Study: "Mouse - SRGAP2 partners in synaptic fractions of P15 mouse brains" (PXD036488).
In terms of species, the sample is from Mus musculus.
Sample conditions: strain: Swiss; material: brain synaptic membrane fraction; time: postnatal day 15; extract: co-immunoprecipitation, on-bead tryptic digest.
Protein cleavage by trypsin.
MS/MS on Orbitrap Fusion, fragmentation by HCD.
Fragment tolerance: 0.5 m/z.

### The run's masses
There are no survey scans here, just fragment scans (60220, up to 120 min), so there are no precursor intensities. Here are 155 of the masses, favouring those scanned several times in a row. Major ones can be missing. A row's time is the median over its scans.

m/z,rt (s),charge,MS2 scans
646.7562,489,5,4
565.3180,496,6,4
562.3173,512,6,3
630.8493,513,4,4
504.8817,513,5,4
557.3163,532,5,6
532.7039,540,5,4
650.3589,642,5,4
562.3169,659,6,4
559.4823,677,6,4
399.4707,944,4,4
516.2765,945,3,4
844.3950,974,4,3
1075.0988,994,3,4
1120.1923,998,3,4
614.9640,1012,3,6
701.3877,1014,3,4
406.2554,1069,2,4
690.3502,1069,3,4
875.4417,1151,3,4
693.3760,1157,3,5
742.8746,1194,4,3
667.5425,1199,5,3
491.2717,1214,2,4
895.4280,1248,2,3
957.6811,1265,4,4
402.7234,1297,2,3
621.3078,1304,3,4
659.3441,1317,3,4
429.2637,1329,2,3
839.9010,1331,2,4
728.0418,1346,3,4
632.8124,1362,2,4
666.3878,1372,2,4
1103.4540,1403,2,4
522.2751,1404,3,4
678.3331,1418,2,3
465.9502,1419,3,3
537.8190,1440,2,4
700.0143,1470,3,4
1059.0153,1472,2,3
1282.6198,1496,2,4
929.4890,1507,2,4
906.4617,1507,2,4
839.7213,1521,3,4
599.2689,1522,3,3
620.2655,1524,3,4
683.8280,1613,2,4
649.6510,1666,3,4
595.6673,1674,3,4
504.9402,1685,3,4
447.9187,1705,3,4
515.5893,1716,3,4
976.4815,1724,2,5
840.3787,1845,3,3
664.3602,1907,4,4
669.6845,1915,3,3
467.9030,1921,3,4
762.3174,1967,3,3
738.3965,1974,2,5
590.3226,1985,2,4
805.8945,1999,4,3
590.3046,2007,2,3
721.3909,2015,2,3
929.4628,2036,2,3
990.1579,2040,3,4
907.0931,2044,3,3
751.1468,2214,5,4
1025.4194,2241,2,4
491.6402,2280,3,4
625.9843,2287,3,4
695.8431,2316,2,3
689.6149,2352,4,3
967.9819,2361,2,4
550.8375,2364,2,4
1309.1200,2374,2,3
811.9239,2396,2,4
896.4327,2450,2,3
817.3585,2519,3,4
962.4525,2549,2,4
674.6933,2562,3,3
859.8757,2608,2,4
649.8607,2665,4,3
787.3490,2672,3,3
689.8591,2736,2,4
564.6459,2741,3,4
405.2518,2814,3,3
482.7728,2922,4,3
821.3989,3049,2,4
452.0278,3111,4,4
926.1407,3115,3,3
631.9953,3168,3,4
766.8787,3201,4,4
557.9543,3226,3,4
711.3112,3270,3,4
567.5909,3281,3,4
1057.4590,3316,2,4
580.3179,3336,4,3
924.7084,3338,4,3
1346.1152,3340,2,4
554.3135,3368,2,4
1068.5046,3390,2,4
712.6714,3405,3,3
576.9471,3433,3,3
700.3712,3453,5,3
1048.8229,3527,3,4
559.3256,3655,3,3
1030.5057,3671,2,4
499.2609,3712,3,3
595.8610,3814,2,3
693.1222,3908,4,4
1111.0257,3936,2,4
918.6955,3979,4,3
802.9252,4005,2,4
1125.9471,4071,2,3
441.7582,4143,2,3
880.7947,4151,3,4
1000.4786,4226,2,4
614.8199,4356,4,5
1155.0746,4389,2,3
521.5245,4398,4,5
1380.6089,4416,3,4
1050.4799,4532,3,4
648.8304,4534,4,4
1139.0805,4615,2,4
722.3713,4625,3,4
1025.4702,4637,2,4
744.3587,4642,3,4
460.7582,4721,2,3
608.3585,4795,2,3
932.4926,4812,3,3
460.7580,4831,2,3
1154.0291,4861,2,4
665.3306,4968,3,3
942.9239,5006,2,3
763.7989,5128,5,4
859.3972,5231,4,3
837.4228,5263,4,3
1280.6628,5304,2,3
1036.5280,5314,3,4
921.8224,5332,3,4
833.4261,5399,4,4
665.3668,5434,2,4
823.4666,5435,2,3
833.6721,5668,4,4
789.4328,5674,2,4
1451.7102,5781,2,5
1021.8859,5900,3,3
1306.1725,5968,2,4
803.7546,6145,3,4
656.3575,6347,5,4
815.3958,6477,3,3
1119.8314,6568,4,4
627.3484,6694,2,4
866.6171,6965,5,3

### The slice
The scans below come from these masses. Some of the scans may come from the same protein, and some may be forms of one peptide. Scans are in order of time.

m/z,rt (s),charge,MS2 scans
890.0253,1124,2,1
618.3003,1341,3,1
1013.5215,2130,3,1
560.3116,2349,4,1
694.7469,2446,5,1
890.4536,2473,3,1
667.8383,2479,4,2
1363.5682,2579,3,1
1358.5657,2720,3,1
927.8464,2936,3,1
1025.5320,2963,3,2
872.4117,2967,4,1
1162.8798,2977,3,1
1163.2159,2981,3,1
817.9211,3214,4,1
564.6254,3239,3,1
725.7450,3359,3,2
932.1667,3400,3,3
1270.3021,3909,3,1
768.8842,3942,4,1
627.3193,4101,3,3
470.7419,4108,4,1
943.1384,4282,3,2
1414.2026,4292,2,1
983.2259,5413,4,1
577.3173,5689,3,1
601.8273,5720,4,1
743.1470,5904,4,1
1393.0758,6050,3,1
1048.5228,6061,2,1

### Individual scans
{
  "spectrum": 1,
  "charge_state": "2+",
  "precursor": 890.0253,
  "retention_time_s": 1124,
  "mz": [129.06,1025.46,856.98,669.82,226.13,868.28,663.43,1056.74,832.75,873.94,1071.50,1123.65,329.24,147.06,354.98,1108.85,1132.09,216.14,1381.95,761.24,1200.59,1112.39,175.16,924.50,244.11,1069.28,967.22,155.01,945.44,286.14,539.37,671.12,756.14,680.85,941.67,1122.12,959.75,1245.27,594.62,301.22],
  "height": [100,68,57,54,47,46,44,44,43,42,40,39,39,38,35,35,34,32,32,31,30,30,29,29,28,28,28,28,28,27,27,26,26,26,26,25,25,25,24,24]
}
Assigned peaks: no ion series assigned
Peptide call: unknown

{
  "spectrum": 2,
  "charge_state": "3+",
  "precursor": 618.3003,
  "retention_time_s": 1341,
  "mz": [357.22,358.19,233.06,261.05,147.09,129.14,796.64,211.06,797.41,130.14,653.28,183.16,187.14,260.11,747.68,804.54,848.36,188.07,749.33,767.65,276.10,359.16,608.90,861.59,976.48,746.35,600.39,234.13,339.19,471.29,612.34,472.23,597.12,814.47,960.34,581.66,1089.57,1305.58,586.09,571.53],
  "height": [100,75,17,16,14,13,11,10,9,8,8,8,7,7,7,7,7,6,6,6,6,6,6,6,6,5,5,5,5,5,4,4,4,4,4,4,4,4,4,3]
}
Assigned peaks:
| m/z | ion |
|---|---|
| 233.06 | a2 |
| 261.05 | b2 |
| 147.09 | y1 |
| 129.14 | y1-H2O |
| 796.64 | y14 2+ |
| 653.28 | y11 2+ |
| 260.11 | y4 2+ |
| 848.36 | y7 |
| 749.33 | y6 |
| 276.10 | y2 |
| 861.59 | y15 2+ |
| 976.48 | y8 |
| 612.34 | prec-H2O 3+ |
| 1089.57 | y9 |
| 1305.58 | y11 |
Peptide call: METSVSEIQVETKDEK
P(correct): 0.99
Close rivals: none

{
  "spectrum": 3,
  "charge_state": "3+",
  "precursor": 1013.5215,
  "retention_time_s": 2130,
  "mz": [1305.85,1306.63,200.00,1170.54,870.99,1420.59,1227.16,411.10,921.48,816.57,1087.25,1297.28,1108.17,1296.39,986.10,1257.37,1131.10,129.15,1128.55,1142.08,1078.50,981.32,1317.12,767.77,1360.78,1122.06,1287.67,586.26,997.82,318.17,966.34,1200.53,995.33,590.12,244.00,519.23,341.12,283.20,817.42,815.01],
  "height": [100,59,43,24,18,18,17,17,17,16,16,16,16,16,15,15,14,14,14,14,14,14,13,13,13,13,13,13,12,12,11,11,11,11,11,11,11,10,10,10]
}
Assigned peaks:
| m/z | ion |
|---|---|
| 1305.85 | y25 2+ |
| 200.00 | b2 |
| 870.99 | y25 3+ |
| 1420.59 | y27 2+ |
| 411.10 | b4-H2O |
| 986.10 | y19 2+ |
| 1257.37 | y24 2+ |
| 129.15 | y1-H2O |
| 1142.08 | y22 2+ |
| 1078.50 | y21 2+ |
| 1360.78 | y26-H2O 2+ |
| 1287.67 | b25-H2O 2+ |
| 586.26 | y5-NH3 |
| 283.20 | b3-H2O |
Peptide call: AQTQPDDQAIQAGSTQGLQEGVLVRDGKK
P(correct): 0.90
Close rivals: none

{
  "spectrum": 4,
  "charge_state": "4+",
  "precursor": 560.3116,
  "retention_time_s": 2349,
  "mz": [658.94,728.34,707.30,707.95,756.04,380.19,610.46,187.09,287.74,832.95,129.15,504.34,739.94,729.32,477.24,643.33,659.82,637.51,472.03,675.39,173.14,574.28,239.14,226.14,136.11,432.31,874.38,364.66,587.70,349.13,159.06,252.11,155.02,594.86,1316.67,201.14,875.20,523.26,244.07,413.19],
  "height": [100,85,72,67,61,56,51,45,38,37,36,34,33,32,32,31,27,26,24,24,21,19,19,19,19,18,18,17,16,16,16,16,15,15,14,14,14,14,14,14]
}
Assigned peaks:
| m/z | ion |
|---|---|
| 658.94 | y11 2+ |
| 728.34 | b8 |
| 707.30 | y12 2+ |
| 756.04 | y13 2+ |
| 380.19 | b4 |
| 610.46 | y10 2+ |
| 287.74 | b6 2+ |
| 832.95 | y15 2+ |
| 129.15 | y1-H2O |
| 504.34 | y13 3+ |
| 729.32 | b8 13C |
| 477.24 | b5 |
| 643.33 | a7 |
| 472.03 | y12 3+ |
| 574.28 | b6 |
| 239.14 | b5 2+ |
| 226.14 | b2 |
| 136.11 | Y immonium |
| 364.66 | b8 2+ |
| 1316.67 | y11 |
| 523.26 | y4 |
| 413.19 | b9 2+ |
Peptide call: KPPGPPPGPPPPQVLQMYGRK
P(correct): 0.99
Close rivals: none

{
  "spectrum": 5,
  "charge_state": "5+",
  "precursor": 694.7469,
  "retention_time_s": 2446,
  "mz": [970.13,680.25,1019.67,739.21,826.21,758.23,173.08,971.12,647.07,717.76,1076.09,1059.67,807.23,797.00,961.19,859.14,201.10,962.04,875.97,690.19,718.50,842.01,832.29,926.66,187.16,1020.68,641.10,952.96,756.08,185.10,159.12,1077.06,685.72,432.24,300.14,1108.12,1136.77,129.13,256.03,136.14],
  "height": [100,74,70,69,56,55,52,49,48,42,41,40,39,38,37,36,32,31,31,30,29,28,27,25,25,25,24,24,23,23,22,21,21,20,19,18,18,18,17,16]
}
Assigned peaks:
| m/z | ion |
|---|---|
| 970.13 | y18 2+ |
| 680.25 | y19 3+ |
| 1019.67 | y19 2+ |
| 647.07 | y18 3+ |
| 717.76 | y20 3+ |
| 1076.09 | y20 2+ |
| 797.00 | y14 2+ |
| 875.97 | y16 2+ |
| 842.01 | y24 3+ |
| 832.29 | b9 |
| 926.66 | y17 2+ |
| 185.10 | b2-NH3 |
| 432.24 | y4 |
| 1108.12 | b33 3+ |
| 129.13 | y1-H2O |
Peptide call: NSQSGVDSGIGESVLVSTGTHTVNSDRLHTPSTK via the M+2 peak
P(correct): 0.90
Close rivals: none

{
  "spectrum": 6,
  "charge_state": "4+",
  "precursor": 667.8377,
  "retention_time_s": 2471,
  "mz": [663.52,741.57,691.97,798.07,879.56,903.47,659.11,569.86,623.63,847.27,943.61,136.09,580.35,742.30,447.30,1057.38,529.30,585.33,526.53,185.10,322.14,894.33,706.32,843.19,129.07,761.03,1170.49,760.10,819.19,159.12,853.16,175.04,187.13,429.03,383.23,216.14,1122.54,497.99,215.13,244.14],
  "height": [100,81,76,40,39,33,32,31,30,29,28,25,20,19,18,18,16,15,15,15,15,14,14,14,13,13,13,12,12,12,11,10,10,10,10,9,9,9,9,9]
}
Assigned peaks:
| m/z | ion |
|---|---|
| 663.52 | prec-H2O 4+ |
| 741.57 | y14 2+ |
| 691.97 | y13 2+ |
| 798.07 | y15 2+ |
| 879.56 | y16 2+ |
| 569.86 | y11 2+ |
| 943.61 | y17 2+ |
| 136.09 | Y immonium |
| 1057.38 | b9-NH3 |
| 526.53 | y10 2+ or y15-H2O 3+ |
| 894.33 | b8-NH3 |
| 1170.49 | b10-NH3 |
| 175.04 | y1 |
| 429.03 | b4-NH3 |
| 216.14 | b2 |
Peptide call: QSETSIHQYLVDESAISRPPPSAR
P(correct): 0.90
Close rivals: none

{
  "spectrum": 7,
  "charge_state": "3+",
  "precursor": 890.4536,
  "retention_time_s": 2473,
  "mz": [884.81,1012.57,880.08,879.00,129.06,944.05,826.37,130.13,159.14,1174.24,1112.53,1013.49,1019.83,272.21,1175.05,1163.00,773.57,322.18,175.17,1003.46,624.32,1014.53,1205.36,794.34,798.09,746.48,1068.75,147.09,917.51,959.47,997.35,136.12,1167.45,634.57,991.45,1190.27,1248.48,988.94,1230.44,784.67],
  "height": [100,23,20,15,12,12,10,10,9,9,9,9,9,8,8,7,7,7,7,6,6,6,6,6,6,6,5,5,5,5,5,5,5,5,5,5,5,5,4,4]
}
Relative to scan 6, the neutral mass is about 1.02 Da heavier. Recurring here: that scan's y1, y15 2+ and y17 2+.
Assigned peaks:
| m/z | ion |
|---|---|
| 884.81 | prec-H2O 3+ |
| 1012.57 | y18 2+ |
| 944.05 | y17 2+ |
| 1112.53 | y20 2+ |
| 1163.00 | y21 2+ |
| 175.17 | y1 |
| 1003.46 | y18-H2O 2+ |
| 624.32 | y6 |
| 798.09 | y15 2+ |
| 136.12 | Y immonium |
| 634.57 | y12 2+ |
| 1248.48 | b23 2+ |
Peptide call: QSETSIHQ(deam)YLVDESAISRPPPSAR
P(correct): 0.50
Close rivals: QSETSIHQYLVDESAISRPPPSAR via the M+1 peak [0.35]; something unlisted [0.15]
Deamidation and a 13C precursor both add about 1 Da.

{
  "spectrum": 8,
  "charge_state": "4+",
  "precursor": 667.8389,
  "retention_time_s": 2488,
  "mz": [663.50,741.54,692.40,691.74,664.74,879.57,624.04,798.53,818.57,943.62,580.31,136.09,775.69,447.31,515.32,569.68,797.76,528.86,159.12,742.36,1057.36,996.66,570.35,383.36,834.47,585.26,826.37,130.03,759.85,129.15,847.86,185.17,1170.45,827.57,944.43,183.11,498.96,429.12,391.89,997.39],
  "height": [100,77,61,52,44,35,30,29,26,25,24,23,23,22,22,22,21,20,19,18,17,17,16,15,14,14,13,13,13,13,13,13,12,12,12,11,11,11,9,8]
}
The same precursor as scan 6 and at about the same time. The peaks in common include that scan's y13 2+, y14 2+, y15 2+, y16 2+ and y17 2+.
Assigned peaks:
| m/z | ion |
|---|---|
| 663.50 | prec-H2O 4+ |
| 741.54 | y14 2+ |
| 691.74 | y13 2+ |
| 879.57 | y16 2+ |
| 818.57 | y22 3+ |
| 943.62 | y17 2+ |
| 136.09 | Y immonium |
| 775.69 | y21 3+ |
| 515.32 | b5-H2O |
| 797.76 | y15 2+ |
| 1170.45 | b10-NH3 |
| 429.12 | b4-NH3 |
Peptide call: QSETSIHQYLVDESAISRPPPSAR
P(correct): 0.90
Close rivals: none

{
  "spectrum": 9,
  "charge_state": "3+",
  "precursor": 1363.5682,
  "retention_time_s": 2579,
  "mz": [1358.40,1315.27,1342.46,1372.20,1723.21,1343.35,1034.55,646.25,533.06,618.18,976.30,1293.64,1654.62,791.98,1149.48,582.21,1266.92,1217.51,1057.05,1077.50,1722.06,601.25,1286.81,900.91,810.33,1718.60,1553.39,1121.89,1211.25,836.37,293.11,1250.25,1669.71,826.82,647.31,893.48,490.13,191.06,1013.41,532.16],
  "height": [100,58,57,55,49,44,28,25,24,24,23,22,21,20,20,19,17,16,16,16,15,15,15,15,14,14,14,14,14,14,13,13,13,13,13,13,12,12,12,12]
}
Assigned peaks:
| m/z | ion |
|---|---|
| 1034.55 | y9 |
| 646.25 | b6 |
| 533.06 | b5 |
| 618.18 | y5 |
| 1149.48 | y10 |
| 1722.06 | y30 2+ |
| 601.25 | y5-NH3 |
| 1121.89 | y20 2+ |
| 826.82 | y15 2+ |
| 647.31 | b6 13C |
| 490.13 | y4 |
| 191.06 | a2 |
| 1013.41 | y18 2+ |
Peptide call: M(ox)AGQEIPEEGREVEEFSEEEDADDSDDSEAEKQSQK
P(correct): 0.90
Close rivals: none

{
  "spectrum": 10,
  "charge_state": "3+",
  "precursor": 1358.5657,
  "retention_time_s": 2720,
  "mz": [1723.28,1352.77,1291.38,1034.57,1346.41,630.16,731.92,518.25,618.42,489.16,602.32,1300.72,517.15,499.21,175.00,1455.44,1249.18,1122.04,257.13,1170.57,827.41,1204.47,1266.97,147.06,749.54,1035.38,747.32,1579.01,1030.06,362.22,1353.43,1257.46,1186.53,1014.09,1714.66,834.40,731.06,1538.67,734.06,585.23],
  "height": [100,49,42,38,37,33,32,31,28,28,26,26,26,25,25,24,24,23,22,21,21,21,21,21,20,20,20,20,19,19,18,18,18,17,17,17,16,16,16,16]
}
Assigned peaks:
| m/z | ion |
|---|---|
| 1034.57 | y9 |
| 630.16 | b6 |
| 518.25 | y9 2+ |
| 618.42 | y5 |
| 489.16 | a5 |
| 602.32 | a6 |
| 517.15 | b5 |
| 499.21 | b5-H2O |
| 175.00 | a2 |
| 257.13 | y2-H2O |
| 1170.57 | a11 |
| 1266.97 | b34 3+ |
| 147.06 | y1 |
| 1035.38 | y9 13C |
| 747.32 | y6 |
| 1030.06 | y27 3+ |
| 362.22 | y3 |
| 1538.67 | b14-NH3 |
| 734.06 | y13 2+ |
Peptide call: MAGQEIPEEGREVEEFSEEEDADDSDDSEAEKQSQK via the M+1 peak
P(correct): 0.45
Close rivals: MAGQEIPEEGREVEEFSEEEDADDSDDSEAEKQ(deam)SQK [0.05]; something unlisted [0.50]
Deamidation and a 13C precursor both add about 1 Da.

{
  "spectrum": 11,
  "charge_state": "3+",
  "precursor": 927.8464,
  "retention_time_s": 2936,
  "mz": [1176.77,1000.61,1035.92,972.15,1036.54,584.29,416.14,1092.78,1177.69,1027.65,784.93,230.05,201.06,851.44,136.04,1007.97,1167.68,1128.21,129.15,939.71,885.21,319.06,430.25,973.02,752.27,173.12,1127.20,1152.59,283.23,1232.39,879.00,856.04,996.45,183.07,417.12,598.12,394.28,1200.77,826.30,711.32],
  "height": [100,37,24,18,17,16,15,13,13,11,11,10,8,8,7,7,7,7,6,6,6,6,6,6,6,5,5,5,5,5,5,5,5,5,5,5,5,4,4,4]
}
Assigned peaks:
| m/z | ion |
|---|---|
| 1176.77 | y25 2+ |
| 1000.61 | y21 2+ |
| 1035.92 | b22 2+ or y22 2+ |
| 972.15 | y20 2+ |
| 584.29 | y6 |
| 416.14 | y4 |
| 1092.78 | y23 2+ |
| 784.93 | y25 3+ |
| 230.05 | y2-H2O |
| 201.06 | b2 |
| 1167.68 | y25-H2O 2+ |
| 1128.21 | y24 2+ |
| 129.15 | y1-H2O |
| 319.06 | y3 |
| 430.25 | b4 |
| 173.12 | a2 |
| 183.07 | b2-H2O |
| 417.12 | y4 13C |
| 598.12 | b6 |
| 711.32 | b7 |
Peptide call: LSTQPALAGPGAAPRAEASPIIQPAPATK
P(correct): 0.90
Close rivals: none

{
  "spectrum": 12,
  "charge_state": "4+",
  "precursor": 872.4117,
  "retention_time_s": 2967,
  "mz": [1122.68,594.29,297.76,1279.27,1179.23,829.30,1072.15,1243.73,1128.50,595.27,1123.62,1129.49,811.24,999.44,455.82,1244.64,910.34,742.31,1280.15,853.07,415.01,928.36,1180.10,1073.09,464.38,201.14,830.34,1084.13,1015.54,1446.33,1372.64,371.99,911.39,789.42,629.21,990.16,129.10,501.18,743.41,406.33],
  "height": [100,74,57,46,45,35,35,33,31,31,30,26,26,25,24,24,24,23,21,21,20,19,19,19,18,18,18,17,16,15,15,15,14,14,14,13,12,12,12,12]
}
Assigned peaks:
| m/z | ion |
|---|---|
| 594.29 | y5 |
| 297.76 | y5 2+ |
| 829.30 | b7 |
| 1128.50 | b10 |
| 595.27 | y5 13C |
| 1129.49 | b10 13C |
| 811.24 | b7-H2O |
| 999.44 | b9 |
| 742.31 | b6 |
| 415.01 | b7 2+ |
| 928.36 | b8 |
| 830.34 | b7 13C |
| 371.99 | b3 or b6 2+ |
| 629.21 | b5 |
| 129.10 | y1-H2O |
| 501.18 | b4 |
| 743.41 | b6 13C |
Peptide call: AYHEQLSVAEITNACFEPANQMVKCDPRHGK
P(correct): 0.90
Close rivals: none

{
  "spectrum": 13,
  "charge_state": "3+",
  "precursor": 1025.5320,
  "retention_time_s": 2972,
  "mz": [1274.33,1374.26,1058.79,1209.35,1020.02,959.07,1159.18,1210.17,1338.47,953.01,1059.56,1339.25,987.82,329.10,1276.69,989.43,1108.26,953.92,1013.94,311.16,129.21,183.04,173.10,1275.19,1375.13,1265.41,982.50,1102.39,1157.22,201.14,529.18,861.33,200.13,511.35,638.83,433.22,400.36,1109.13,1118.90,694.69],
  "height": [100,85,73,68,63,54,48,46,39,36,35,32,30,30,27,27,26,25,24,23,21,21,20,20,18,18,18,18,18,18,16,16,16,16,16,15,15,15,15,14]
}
Assigned peaks:
| m/z | ion |
|---|---|
| 1058.79 | y20 2+ |
| 1209.35 | y23 2+ |
| 959.07 | y18 2+ |
| 1338.47 | y25 2+ |
| 987.82 | y28 3+ |
| 989.43 | y9 |
| 1108.26 | y21 2+ |
| 1013.94 | y19-H2O 2+ |
| 183.04 | b2-H2O |
| 1265.41 | b24 2+ |
| 529.18 | b5 or y5-NH3 |
| 861.33 | y8 |
| 433.22 | y4 |
| 694.69 | y13 2+ |
Peptide call: LSQAEETTVAQAKETVLSQAKEGELSQAK
P(correct): 0.90
Close rivals: none

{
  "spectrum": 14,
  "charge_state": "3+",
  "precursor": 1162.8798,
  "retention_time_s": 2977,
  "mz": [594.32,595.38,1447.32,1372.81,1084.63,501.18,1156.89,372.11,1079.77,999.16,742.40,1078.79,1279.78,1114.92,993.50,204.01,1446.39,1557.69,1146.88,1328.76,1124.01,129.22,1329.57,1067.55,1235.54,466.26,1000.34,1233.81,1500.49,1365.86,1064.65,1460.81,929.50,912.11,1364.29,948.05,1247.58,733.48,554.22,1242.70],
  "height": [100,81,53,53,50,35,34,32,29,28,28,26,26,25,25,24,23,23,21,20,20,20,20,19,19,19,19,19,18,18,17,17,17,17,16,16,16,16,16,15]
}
Same neutral mass as scan 12, at another charge and at about the same time. The peaks in common include scan 12's b4, b6 and y5.
Assigned peaks:
| m/z | ion |
|---|---|
| 594.32 | y5 |
| 1447.32 | b26 2+ |
| 1372.81 | y25 2+ |
| 501.18 | b4 |
| 1156.89 | prec-H2O 3+ |
| 372.11 | b3 |
| 742.40 | b6 |
| 993.50 | b18-H2O 2+ |
| 204.01 | y2 |
| 1124.01 | y20 2+ |
| 1235.54 | y22-H2O 2+ |
| 1364.29 | y25-H2O 2+ |
Peptide call: AYHEQLSVAEITNACFEPANQMVKCDPRHGK
P(correct): 0.90
Close rivals: none

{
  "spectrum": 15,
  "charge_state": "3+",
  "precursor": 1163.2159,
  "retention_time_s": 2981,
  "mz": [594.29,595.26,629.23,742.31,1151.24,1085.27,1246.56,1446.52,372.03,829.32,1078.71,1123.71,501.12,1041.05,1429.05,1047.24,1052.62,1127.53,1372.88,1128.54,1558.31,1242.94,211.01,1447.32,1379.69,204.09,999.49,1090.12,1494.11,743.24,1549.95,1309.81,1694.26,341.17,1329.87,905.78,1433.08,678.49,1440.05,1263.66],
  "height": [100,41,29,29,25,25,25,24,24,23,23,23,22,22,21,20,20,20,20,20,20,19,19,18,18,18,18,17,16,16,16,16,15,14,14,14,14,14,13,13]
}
Assigned peaks:
| m/z | ion |
|---|---|
| 594.29 | y5 |
| 595.26 | y5 13C |
| 629.23 | b5 |
| 742.31 | b6 |
| 372.03 | b3 |
| 829.32 | b7 |
| 1123.71 | y20 2+ |
| 501.12 | b4 |
| 1558.31 | y28 2+ |
| 204.09 | y2 |
| 999.49 | b9 |
| 1494.11 | y27 2+ |
| 743.24 | b6 13C |
| 341.17 | y3 |
| 1329.87 | y24 2+ |
Peptide call: AYHEQLSVAEITNACFEPANQMVKCDPRHGK via the M+1 peak
P(correct): 0.85
Close rivals: something unlisted [0.15]

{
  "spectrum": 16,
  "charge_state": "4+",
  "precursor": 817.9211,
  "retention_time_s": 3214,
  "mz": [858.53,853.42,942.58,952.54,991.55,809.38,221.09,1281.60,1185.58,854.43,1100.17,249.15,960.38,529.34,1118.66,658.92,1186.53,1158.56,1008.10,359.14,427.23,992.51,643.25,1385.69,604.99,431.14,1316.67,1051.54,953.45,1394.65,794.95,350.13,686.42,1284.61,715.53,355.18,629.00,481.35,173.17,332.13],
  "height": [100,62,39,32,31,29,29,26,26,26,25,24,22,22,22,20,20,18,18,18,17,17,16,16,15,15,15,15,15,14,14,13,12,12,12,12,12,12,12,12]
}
Assigned peaks:
| m/z | ion |
|---|---|
| 858.53 | b15 2+ |
| 853.42 | y8 |
| 942.58 | b17 2+ |
| 952.54 | y9 |
| 854.43 | y8 13C |
| 1100.17 | b20-H2O 2+ |
| 529.34 | y5 |
| 1158.56 | b21 2+ |
| 1008.10 | b18 2+ |
| 427.23 | y8 2+ |
| 604.99 | b16 3+ |
| 1051.54 | y10 |
| 953.45 | y9 13C |
| 686.42 | b12 2+ |
| 629.00 | b17 3+ |
Peptide call: RNDSTRLTQADISEQPAMTTVVPQVPTSPK via the M+1 peak
P(correct): 0.90
Close rivals: none

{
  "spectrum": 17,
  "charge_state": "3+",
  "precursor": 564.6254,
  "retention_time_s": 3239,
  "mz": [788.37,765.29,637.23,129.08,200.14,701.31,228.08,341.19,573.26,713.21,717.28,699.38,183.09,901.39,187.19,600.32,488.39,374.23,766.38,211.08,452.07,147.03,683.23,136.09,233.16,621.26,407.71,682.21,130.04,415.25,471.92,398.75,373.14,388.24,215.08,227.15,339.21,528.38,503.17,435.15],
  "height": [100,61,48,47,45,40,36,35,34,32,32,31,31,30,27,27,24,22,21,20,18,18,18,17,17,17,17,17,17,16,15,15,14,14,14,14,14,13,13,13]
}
Assigned peaks:
| m/z | ion |
|---|---|
| 765.29 | y6 |
| 637.23 | y5 |
| 228.08 | b2-H2O |
| 717.28 | b6 |
| 488.39 | y8 2+ |
| 374.23 | b3 |
| 766.38 | y6 13C |
| 407.71 | b7 2+ |
| 398.75 | b7-H2O 2+ |
| 528.38 | b9 2+ |
| 503.17 | b4 |
| 435.15 | y3 |
Peptide call: NMKELTPLQAMM(ox)LR
P(correct): 0.85
Close rivals: NMKELTPLQAM(ox)MLR [0.10]
Same sequence; the site is what is uncertain.

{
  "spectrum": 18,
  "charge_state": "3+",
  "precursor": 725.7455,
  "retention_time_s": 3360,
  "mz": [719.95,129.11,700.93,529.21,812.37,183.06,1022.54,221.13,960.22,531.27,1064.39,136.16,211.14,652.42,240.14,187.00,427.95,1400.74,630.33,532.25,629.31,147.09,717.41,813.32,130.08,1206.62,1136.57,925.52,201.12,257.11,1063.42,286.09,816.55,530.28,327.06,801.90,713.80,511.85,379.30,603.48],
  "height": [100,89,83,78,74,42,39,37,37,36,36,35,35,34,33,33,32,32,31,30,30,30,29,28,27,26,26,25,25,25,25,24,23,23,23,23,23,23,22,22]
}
Assigned peaks:
| m/z | ion |
|---|---|
| 719.95 | prec-H2O 3+ |
| 129.11 | y1-H2O or b2 2+ |
| 700.93 | y14 2+ |
| 529.21 | y5 |
| 812.37 | y8 |
| 1022.54 | y10 |
| 960.22 | y19 2+ |
| 652.42 | y13 2+ |
| 1400.74 | y14 |
| 629.31 | b6-H2O |
| 147.09 | y1 |
| 813.32 | y8 13C |
| 1206.62 | y12 |
| 925.52 | y9 |
| 257.11 | b2 |
| 530.28 | y5 13C |
| 327.06 | b3-NH3 |
| 511.85 | y10 2+ |
| 379.30 | b7-H2O 2+ |
Peptide call: QQSFGVKPPPSPLSPVPSVVK
P(correct): 0.90
Close rivals: none

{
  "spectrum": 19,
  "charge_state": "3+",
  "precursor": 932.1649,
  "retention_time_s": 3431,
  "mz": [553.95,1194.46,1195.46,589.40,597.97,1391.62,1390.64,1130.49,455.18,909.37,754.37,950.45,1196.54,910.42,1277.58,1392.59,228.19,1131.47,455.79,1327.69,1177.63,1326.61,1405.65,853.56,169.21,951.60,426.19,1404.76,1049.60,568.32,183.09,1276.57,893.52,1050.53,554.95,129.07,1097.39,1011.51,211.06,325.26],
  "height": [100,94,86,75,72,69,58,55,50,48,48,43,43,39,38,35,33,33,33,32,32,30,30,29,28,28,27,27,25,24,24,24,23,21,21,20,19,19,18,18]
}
Assigned peaks:
| m/z | ion |
|---|---|
| 553.95 | b13 2+ |
| 1194.46 | y11 |
| 1195.46 | y11 13C |
| 589.40 | b14 2+ |
| 597.97 | y11 2+ |
| 1390.64 | y13 |
| 455.18 | y8 2+ |
| 909.37 | y8 |
| 754.37 | b9 |
| 950.45 | b11 |
| 1177.63 | b14 |
| 951.60 | b11 13C |
| 426.19 | b10 2+ |
| 1404.76 | b16 |
| 1049.60 | b12 |
| 568.32 | y5 |
| 183.09 | b2-NH3 |
| 1276.57 | y12-NH3 or b15 |
| 1050.53 | b12 13C |
| 1097.39 | y10 |
Peptide call: KAVQGGAAAPVVGAVQPVPGMPPM(ox)PQAPR
P(correct): 0.85
Close rivals: KAVQGGAAAPVVGAVQPVPGM(ox)PPMPQAPR [0.05]
Same sequence; the site is what is uncertain.

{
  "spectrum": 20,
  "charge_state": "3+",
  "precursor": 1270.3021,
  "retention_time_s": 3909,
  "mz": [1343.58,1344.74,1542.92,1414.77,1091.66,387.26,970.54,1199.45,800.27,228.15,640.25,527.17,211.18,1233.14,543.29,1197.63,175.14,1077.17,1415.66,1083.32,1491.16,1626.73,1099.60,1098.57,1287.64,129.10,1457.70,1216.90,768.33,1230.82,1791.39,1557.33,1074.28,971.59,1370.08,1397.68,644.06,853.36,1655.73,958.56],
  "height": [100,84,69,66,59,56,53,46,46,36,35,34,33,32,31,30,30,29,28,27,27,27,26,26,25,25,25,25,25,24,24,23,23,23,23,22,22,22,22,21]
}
Assigned peaks:
| m/z | ion |
|---|---|
| 1343.58 | y13 |
| 1344.74 | y13 13C |
| 1542.92 | y15 |
| 1414.77 | y14 |
| 1091.66 | y21 2+ |
| 387.26 | y3 |
| 970.54 | y9 |
| 1199.45 | y11 |
| 800.27 | y7 |
| 228.15 | b2 |
| 1233.14 | b23 2+ |
| 543.29 | y5 |
| 1197.63 | b22 2+ |
| 175.14 | y1 |
| 1077.17 | b20 2+ |
| 1415.66 | y14 13C |
| 1491.16 | y28 2+ |
| 1626.73 | b15 |
| 1098.57 | y10 |
| 971.59 | y9 13C |
| 1370.08 | y26 2+ |
| 1397.68 | b13 |
| 644.06 | y12 2+ |
| 853.36 | b16-H2O 2+ |
| 1655.73 | y16 |
Peptide call: VQGEADDLEIKAQTQPDDQAIQAGSTQGLQEGVLVR via the M+1 peak
P(correct): 0.70
Close rivals: VQGEADDLEIKAQTQPDDQAIQAGSTQ(deam)GLQEGVLVR [0.05]; VQGEADDLEIKAQTQPDDQ(deam)AIQAGSTQGLQEGVLVR [0.05]; something unlisted [0.20]

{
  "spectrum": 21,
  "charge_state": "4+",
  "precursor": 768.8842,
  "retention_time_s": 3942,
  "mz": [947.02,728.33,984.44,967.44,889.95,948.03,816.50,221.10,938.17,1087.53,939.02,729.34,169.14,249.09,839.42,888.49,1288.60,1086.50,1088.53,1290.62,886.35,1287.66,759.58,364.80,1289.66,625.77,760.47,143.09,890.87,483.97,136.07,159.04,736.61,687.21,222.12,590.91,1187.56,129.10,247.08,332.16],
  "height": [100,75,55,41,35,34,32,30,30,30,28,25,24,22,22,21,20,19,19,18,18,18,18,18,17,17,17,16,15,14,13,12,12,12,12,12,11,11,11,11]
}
Assigned peaks:
| m/z | ion |
|---|---|
| 947.02 | b15 2+ |
| 728.33 | y6 |
| 984.44 | y8 |
| 967.44 | y8-NH3 |
| 889.95 | b14 2+ |
| 816.50 | b13 2+ or y20 3+ |
| 938.17 | b15-H2O 2+ |
| 729.34 | y6 13C |
| 839.42 | y7-NH3 |
| 886.35 | b7 |
| 364.80 | y6 2+ |
| 590.91 | y10 2+ |
| 129.10 | y1-H2O |
Peptide call: QIIRDMEKLDEMEFNPVQQPQLNEK
P(correct): 0.90
Close rivals: none

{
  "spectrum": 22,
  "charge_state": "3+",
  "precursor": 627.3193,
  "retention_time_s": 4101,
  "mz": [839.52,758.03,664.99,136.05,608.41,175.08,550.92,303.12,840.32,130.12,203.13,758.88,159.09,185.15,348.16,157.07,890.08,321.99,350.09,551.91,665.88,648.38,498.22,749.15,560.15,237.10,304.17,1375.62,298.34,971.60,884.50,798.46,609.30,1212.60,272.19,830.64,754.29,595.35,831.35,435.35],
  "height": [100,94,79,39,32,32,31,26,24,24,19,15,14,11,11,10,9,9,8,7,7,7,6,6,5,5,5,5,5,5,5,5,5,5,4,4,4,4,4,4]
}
Assigned peaks:
| m/z | ion |
|---|---|
| 839.52 | y13 2+ |
| 758.03 | y12 2+ |
| 664.99 | y11 2+ |
| 136.05 | Y immonium |
| 608.41 | y10 2+ |
| 175.08 | y1 |
| 550.92 | y9 2+ |
| 303.12 | y3 |
| 203.13 | b2 |
| 159.09 | W immonium |
| 185.15 | b2-H2O |
| 348.16 | b3-H2O |
| 157.07 | y1-H2O |
| 890.08 | y14 2+ |
| 560.15 | y13 3+ |
Peptide call: TTYWIDYILRHDGAR
P(correct): 0.99
Close rivals: none

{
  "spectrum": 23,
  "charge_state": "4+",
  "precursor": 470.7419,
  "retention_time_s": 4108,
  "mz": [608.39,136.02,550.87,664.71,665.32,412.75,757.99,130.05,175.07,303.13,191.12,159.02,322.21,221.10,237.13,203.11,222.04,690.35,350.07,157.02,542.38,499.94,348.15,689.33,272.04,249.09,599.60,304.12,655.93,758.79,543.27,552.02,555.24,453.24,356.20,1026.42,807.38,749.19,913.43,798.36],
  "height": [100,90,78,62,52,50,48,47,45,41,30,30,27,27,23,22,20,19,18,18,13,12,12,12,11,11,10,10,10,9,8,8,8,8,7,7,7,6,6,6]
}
The same neutral mass as scan 22, at another charge and at about the same time. The peaks in common include scan 22's b2, y1, y3, y9 2+, y10 2+, y11 2+ and y12 2+.
Assigned peaks:
| m/z | ion |
|---|---|
| 608.39 | y10 2+ |
| 136.02 | Y immonium |
| 550.87 | y9 2+ |
| 664.71 | y11 2+ |
| 665.32 | b5 |
| 412.75 | y7 2+ |
| 757.99 | y12 2+ |
| 175.07 | y1 |
| 303.13 | y3 |
| 159.02 | W immonium |
| 203.11 | b2 |
| 157.02 | y1-H2O |
| 348.15 | b3-H2O |
| 655.93 | y11-H2O 2+ |
| 555.24 | y5 |
| 356.20 | y6 2+ |
| 807.38 | y7-NH3 |
Peptide call: TTYWIDYILRHDGAR
P(correct): 0.99
Close rivals: none

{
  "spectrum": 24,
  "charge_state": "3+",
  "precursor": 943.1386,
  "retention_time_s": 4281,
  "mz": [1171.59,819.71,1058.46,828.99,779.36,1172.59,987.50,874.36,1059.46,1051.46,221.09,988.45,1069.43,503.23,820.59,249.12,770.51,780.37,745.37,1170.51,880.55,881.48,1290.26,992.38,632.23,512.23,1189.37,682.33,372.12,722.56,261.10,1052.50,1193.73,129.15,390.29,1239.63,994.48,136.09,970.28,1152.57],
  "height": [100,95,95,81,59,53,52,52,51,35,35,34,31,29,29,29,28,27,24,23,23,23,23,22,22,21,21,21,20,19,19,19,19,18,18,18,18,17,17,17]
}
Assigned peaks:
| m/z | ion |
|---|---|
| 1171.59 | y10 |
| 1058.46 | y9 |
| 828.99 | b16 2+ |
| 779.36 | b15 2+ |
| 1172.59 | y10 13C |
| 987.50 | y8 |
| 874.36 | y7 |
| 1059.46 | y9 13C |
| 1051.46 | b10-H2O |
| 988.45 | y8 13C |
| 1069.43 | b10 |
| 503.23 | y4 |
| 770.51 | b15-H2O 2+ |
| 745.37 | y6 |
| 1170.51 | b11 |
| 632.23 | y5 |
| 682.33 | b6 |
| 372.12 | y3-H2O |
| 722.56 | b14 2+ |
| 261.10 | y2 |
| 1052.50 | b10-H2O 13C |
| 390.29 | y3 |
| 970.28 | b9 |
| 1152.57 | b11-H2O |
Peptide call: SQESHISNSVTSGENVIAIELELENK
P(correct): 0.99
Close rivals: none

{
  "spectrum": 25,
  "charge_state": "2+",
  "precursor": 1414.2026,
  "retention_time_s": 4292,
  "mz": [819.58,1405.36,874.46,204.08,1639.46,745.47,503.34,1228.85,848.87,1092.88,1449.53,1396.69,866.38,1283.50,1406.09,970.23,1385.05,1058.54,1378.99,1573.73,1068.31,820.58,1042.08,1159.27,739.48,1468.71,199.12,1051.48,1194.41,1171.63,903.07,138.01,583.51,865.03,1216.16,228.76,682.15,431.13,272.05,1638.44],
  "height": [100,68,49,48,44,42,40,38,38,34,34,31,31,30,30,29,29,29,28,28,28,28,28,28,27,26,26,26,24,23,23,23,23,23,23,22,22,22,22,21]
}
Same neutral mass as scan 24, at another charge and at about the same time. The peaks in common include that scan's b6, y4, y6, y7, y9 and y10.
Assigned peaks:
| m/z | ion |
|---|---|
| 1405.36 | prec-H2O 2+ |
| 874.46 | y7 |
| 745.47 | y6 |
| 503.34 | y4 |
| 866.38 | b8-NH3 |
| 1058.54 | y9 |
| 1042.08 | b20 2+ |
| 199.12 | b2-NH3 |
| 1051.48 | b10-H2O |
| 1171.63 | y10 |
| 682.15 | b6 |
Peptide call: SQESHISNSVTSGENVIAIELELENK
P(correct): 0.90
Close rivals: none

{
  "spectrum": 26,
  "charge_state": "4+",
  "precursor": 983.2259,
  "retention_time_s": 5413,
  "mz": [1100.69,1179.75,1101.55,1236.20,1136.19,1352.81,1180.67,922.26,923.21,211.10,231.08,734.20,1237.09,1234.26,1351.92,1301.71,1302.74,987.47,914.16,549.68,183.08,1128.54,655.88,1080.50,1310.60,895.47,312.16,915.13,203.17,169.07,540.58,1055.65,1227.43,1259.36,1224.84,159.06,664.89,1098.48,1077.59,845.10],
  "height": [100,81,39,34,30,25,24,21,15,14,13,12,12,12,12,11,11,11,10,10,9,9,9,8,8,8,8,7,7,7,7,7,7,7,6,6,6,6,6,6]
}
Assigned peaks:
| m/z | ion |
|---|---|
| 1100.69 | y18 2+ |
| 1179.75 | y20 2+ |
| 1236.20 | y21 2+ |
| 1136.19 | y19 2+ |
| 231.08 | b2 |
| 734.20 | y18 3+ |
| 1234.26 | y33 3+ |
| 1351.92 | y23 2+ |
| 1301.71 | y10 or y22 2+ |
| 987.47 | y16 2+ |
| 1128.54 | b11 |
| 1310.60 | b13-H2O |
| 895.47 | y14 2+ |
| 203.17 | a2 |
| 664.89 | b13 2+ |
| 845.10 | y13 2+ |
Peptide call: TEPVAEEGEDAVTMLSAPEALTEEEQEELRRELTK
P(correct): 0.90
Close rivals: none

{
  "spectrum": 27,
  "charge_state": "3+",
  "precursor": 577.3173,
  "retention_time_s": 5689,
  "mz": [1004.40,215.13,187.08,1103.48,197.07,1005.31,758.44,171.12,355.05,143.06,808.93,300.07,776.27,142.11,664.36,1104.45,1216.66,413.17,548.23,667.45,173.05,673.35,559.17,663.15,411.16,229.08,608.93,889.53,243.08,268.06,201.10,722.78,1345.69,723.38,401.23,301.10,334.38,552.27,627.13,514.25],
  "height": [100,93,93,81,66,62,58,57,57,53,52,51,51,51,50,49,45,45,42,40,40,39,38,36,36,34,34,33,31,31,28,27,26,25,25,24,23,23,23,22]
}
Assigned peaks:
| m/z | ion |
|---|---|
| 1004.40 | y8 |
| 215.13 | b2 |
| 187.08 | a2 |
| 1103.48 | y9 |
| 197.07 | b2-H2O |
| 1005.31 | y8 13C |
| 758.44 | y13 2+ |
| 808.93 | y14 2+ |
| 776.27 | y6 |
| 1104.45 | y9 13C |
| 1216.66 | y10 |
| 548.23 | y4 |
| 673.35 | y11 2+ |
| 663.15 | y5 |
| 411.16 | y3 |
| 608.93 | y10 2+ |
| 889.53 | y7 |
| 268.06 | b3-H2O |
| 722.78 | y12 2+ |
| 1345.69 | y11 |
| 552.27 | y9 2+ |
| 627.13 | b6 |
| 514.25 | b5 |
Peptide call: LTAVELVDILDHYTK
P(correct): 0.99
Close rivals: none

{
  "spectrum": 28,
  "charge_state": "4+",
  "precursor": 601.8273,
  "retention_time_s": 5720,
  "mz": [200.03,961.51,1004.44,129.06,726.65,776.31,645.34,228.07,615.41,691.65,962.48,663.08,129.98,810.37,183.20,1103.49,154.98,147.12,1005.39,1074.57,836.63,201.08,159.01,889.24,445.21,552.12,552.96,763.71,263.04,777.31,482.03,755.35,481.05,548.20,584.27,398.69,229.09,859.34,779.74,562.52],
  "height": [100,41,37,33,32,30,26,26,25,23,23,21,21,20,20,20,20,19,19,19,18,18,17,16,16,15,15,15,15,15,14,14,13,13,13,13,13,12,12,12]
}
Relative to scan 27, the neutral mass is about 674.35 Da heavier. Shared peaks include that scan's y4, y6, y8, y9 and y9 2+.
Assigned peaks:
| m/z | ion |
|---|---|
| 200.03 | a2 |
| 1004.44 | y8 |
| 129.06 | y1-H2O |
| 726.65 | y19 3+ |
| 776.31 | y6 |
| 228.07 | b2 |
| 1103.49 | y9 |
| 147.12 | y1 |
| 1005.39 | y8 13C |
| 552.12 | y9 2+ |
| 777.31 | y6 13C |
| 548.20 | y4 |
Peptide call: NIFSGRLTAVELVDILDHYTK
P(correct): 0.99
Close rivals: none

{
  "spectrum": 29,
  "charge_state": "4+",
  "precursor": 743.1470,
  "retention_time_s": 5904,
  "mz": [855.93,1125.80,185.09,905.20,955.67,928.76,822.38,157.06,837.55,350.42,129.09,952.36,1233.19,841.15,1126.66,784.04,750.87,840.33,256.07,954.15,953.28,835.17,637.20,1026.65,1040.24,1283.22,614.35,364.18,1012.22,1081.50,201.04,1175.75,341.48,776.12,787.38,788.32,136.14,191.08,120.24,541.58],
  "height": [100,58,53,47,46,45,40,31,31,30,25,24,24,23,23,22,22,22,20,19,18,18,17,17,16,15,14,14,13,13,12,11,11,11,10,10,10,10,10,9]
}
Assigned peaks:
| m/z | ion |
|---|---|
| 855.93 | y23 3+ |
| 1125.80 | y20 2+ |
| 185.09 | b2 |
| 928.76 | y25 3+ |
| 822.38 | y22 3+ or b16-H2O 2+ |
| 157.06 | a2 |
| 837.55 | y7 |
| 129.09 | y1-H2O |
| 952.36 | y8 |
| 784.04 | y21 3+ |
| 750.87 | y20 3+ |
| 256.07 | b3 |
| 1040.24 | y18 2+ |
| 1283.22 | y23 2+ |
| 120.24 | F immonium |
Peptide call: IAAFTDVGNSLAHVQHLLKDLTAFEEK via the M+2 peak
P(correct): 0.90
Close rivals: none

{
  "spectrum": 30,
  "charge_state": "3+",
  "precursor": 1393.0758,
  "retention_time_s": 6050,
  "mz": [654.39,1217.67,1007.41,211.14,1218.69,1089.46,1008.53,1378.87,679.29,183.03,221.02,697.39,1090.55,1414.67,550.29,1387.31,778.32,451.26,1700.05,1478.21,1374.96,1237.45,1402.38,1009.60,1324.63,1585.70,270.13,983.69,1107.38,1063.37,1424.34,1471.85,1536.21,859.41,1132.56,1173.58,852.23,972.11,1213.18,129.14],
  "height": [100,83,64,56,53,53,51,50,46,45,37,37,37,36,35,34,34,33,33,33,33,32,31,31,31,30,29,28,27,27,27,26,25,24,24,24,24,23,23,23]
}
Assigned peaks:
| m/z | ion |
|---|---|
| 654.39 | y6 |
| 1217.67 | y12 |
| 1007.41 | y10 |
| 1218.69 | y12 13C |
| 1089.46 | b10-H2O |
| 1008.53 | y10 13C |
| 679.29 | b6 |
| 1090.55 | b10-H2O 13C |
| 1414.67 | b13 |
| 550.29 | b5 |
| 1387.31 | prec-H2O 3+ |
| 778.32 | b7 |
| 451.26 | b4 |
| 1324.63 | y25 2+ |
| 1585.70 | b29 2+ |
| 270.13 | y5-H2O 2+ |
| 983.69 | b18 2+ |
| 1107.38 | b10 |
| 1424.34 | b26 2+ |
| 1471.85 | b27-H2O 2+ |
| 1536.21 | y29 2+ |
| 1132.56 | b21 2+ or b32 3+ |
| 129.14 | y1-H2O |
Peptide call: NAQHVEVESIPLPDMPHAPSNILIQ(deam)DIPLPGAQPPSILK
P(correct): 0.30
Close rivals: NAQHVEVESIPLPDMPHAPSNILIQDIPLPGAQPPSILK via the M+1 peak [0.20]; NAQHVEVESIPLPDMPHAPSN(deam)ILIQDIPLPGAQPPSILK [0.15]; NAQHVEVESIPLPDMPHAPSNILIQDIPLPGAQ(deam)PPSILK [0.15]; something unlisted [0.20]

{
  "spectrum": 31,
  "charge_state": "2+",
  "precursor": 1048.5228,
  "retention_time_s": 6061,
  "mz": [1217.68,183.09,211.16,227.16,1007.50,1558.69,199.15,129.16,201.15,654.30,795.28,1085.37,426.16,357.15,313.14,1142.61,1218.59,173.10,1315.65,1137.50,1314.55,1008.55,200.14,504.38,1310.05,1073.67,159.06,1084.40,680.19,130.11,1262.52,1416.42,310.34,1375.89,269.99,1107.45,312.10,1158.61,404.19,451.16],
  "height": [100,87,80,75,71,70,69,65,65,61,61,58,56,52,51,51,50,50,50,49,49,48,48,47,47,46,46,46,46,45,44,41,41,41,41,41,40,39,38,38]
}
Assigned peaks:
| m/z | ion |
|---|---|
| 227.16 | b2 |
| 199.15 | a2 |
| 129.16 | y1-H2O |
| 795.28 | y6 |
| 426.16 | b4 |
| 1315.65 | y11 13C |
| 1314.55 | y11 |
| 159.06 | W immonium |
| 1084.40 | y9 |
| 680.19 | y5 |
| 269.99 | a3 |
| 404.19 | y3 |
Peptide call: LLAQLNETEAAFDEFWAK
P(correct): 0.90
Close rivals: none

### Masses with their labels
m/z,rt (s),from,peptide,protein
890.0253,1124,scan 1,unassigned,-
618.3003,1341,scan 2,METSVSEIQVETKDEK,Akap5
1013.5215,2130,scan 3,AQTQPDDQAIQAGSTQGLQEGVLVRDGKK,Akap5
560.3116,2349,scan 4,KPPGPPPGPPPPQVLQMYGRK,Wbp11
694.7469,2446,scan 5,NSQSGVDSGIGESVLVSTGTHTVNSDRLHTPSTK via the M+2 peak,Stradb
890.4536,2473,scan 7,QSETSIHQ(deam)YLVDESAISRPPPSAR (uncertain),Stradb
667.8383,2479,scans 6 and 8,QSETSIHQYLVDESAISRPPPSAR,Stradb
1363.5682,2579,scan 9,M(ox)AGQEIPEEGREVEEFSEEEDADDSDDSEAEKQSQK,Wbp11
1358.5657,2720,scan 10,MAGQEIPEEGREVEEFSEEEDADDSDDSEAEKQSQK via the M+1 peak (only a guess),"Wbp11, if the peptide is right"
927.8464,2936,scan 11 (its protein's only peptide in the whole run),LSTQPALAGPGAAPRAEASPIIQPAPATK,Usp8 (rests on one peptide)
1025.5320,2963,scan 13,LSQAEETTVAQAKETVLSQAKEGELSQAK,Akap5
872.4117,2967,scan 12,AYHEQLSVAEITNACFEPANQMVKCDPRHGK,Tuba1a (or a close relative)
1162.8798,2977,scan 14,AYHEQLSVAEITNACFEPANQMVKCDPRHGK,Tuba1a (or a close relative)
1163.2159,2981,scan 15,AYHEQLSVAEITNACFEPANQMVKCDPRHGK via the M+1 peak,Tuba1a (or a close relative)
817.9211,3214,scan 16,RNDSTRLTQADISEQPAMTTVVPQVPTSPK via the M+1 peak,Raph1
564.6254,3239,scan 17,NMKELTPLQAMM(ox)LR (site uncertain),Wbp11
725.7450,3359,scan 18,QQSFGVKPPPSPLSPVPSVVK,Raph1
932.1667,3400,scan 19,KAVQGGAAAPVVGAVQPVPGMPPM(ox)PQAPR (site uncertain),Snrpa
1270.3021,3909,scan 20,VQGEADDLEIKAQTQPDDQAIQAGSTQGLQEGVLVR via the M+1 peak (uncertain),"Akap5, if the peptide is right"
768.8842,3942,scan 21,QIIRDMEKLDEMEFNPVQQPQLNEK,Wbp11
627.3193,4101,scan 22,TTYWIDYILRHDGAR,Ugt8
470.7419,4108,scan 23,TTYWIDYILRHDGAR,Ugt8
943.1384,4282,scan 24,SQESHISNSVTSGENVIAIELELENK,Akap5
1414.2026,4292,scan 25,SQESHISNSVTSGENVIAIELELENK,Akap5
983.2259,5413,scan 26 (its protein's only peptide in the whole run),TEPVAEEGEDAVTMLSAPEALTEEEQEELRRELTK,Tpd52 (rests on one peptide)
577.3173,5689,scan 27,LTAVELVDILDHYTK,Ugt8
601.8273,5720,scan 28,NIFSGRLTAVELVDILDHYTK,Ugt8
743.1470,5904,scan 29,IAAFTDVGNSLAHVQHLLKDLTAFEEK via the M+2 peak,Mcf2l
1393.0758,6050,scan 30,NAQHVEVESIPLPDMPHAPSNILIQ(deam)DIPLPGAQPPSILK (only a guess),"Wbp11, if the peptide is right"
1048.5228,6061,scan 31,LLAQLNETEAAFDEFWAK,Mcf2l

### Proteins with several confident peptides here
- Scans 2, 3, 13, 24 and 25: 4 peptides of A-kinase anchor protein 5 (Akap5, D3YVF0). These scans cover residues 1-16, 158-212 and 348-376 of its 745 residues. Scan 20 may belong here too.
- Scans 4, 9, 17 and 21: 4 peptides of WW domain-binding protein 11 (Wbp11, Q923D5). These scans cover residues 52-76, 198-218 and 323-372 of its 641 residues. Scans 10 and 30 may belong here too.
- Scans 5, 6, 7 and 8: 2 peptides of STE20-related kinase adapter protein beta (Stradb, Q8K4T3). These scans cover residues 22-45 and 303-336 of its 418 residues.
- Scans 16 and 18: 2 peptides of Ras association (RalGDS/AF-6) and pleckstrin homology domains 1 (Raph1, F2Z3U3). These scans cover residues 848-868 and 1142-1171 of its 1266 residues.
- Scans 22, 23, 27 and 28: 3 peptides of 2-hydroxyacylsphingosine 1-beta-galactosyltransferase (Ugt8, Q64676). These scans cover residues 92-112 and 444-458 of its 541 residues.
- Scans 29 and 31: 2 peptides of Guanine nucleotide exchange factor DBS (Mcf2l, Q64096). These scans cover residues 325-342 and 374-400 of its 1149 residues.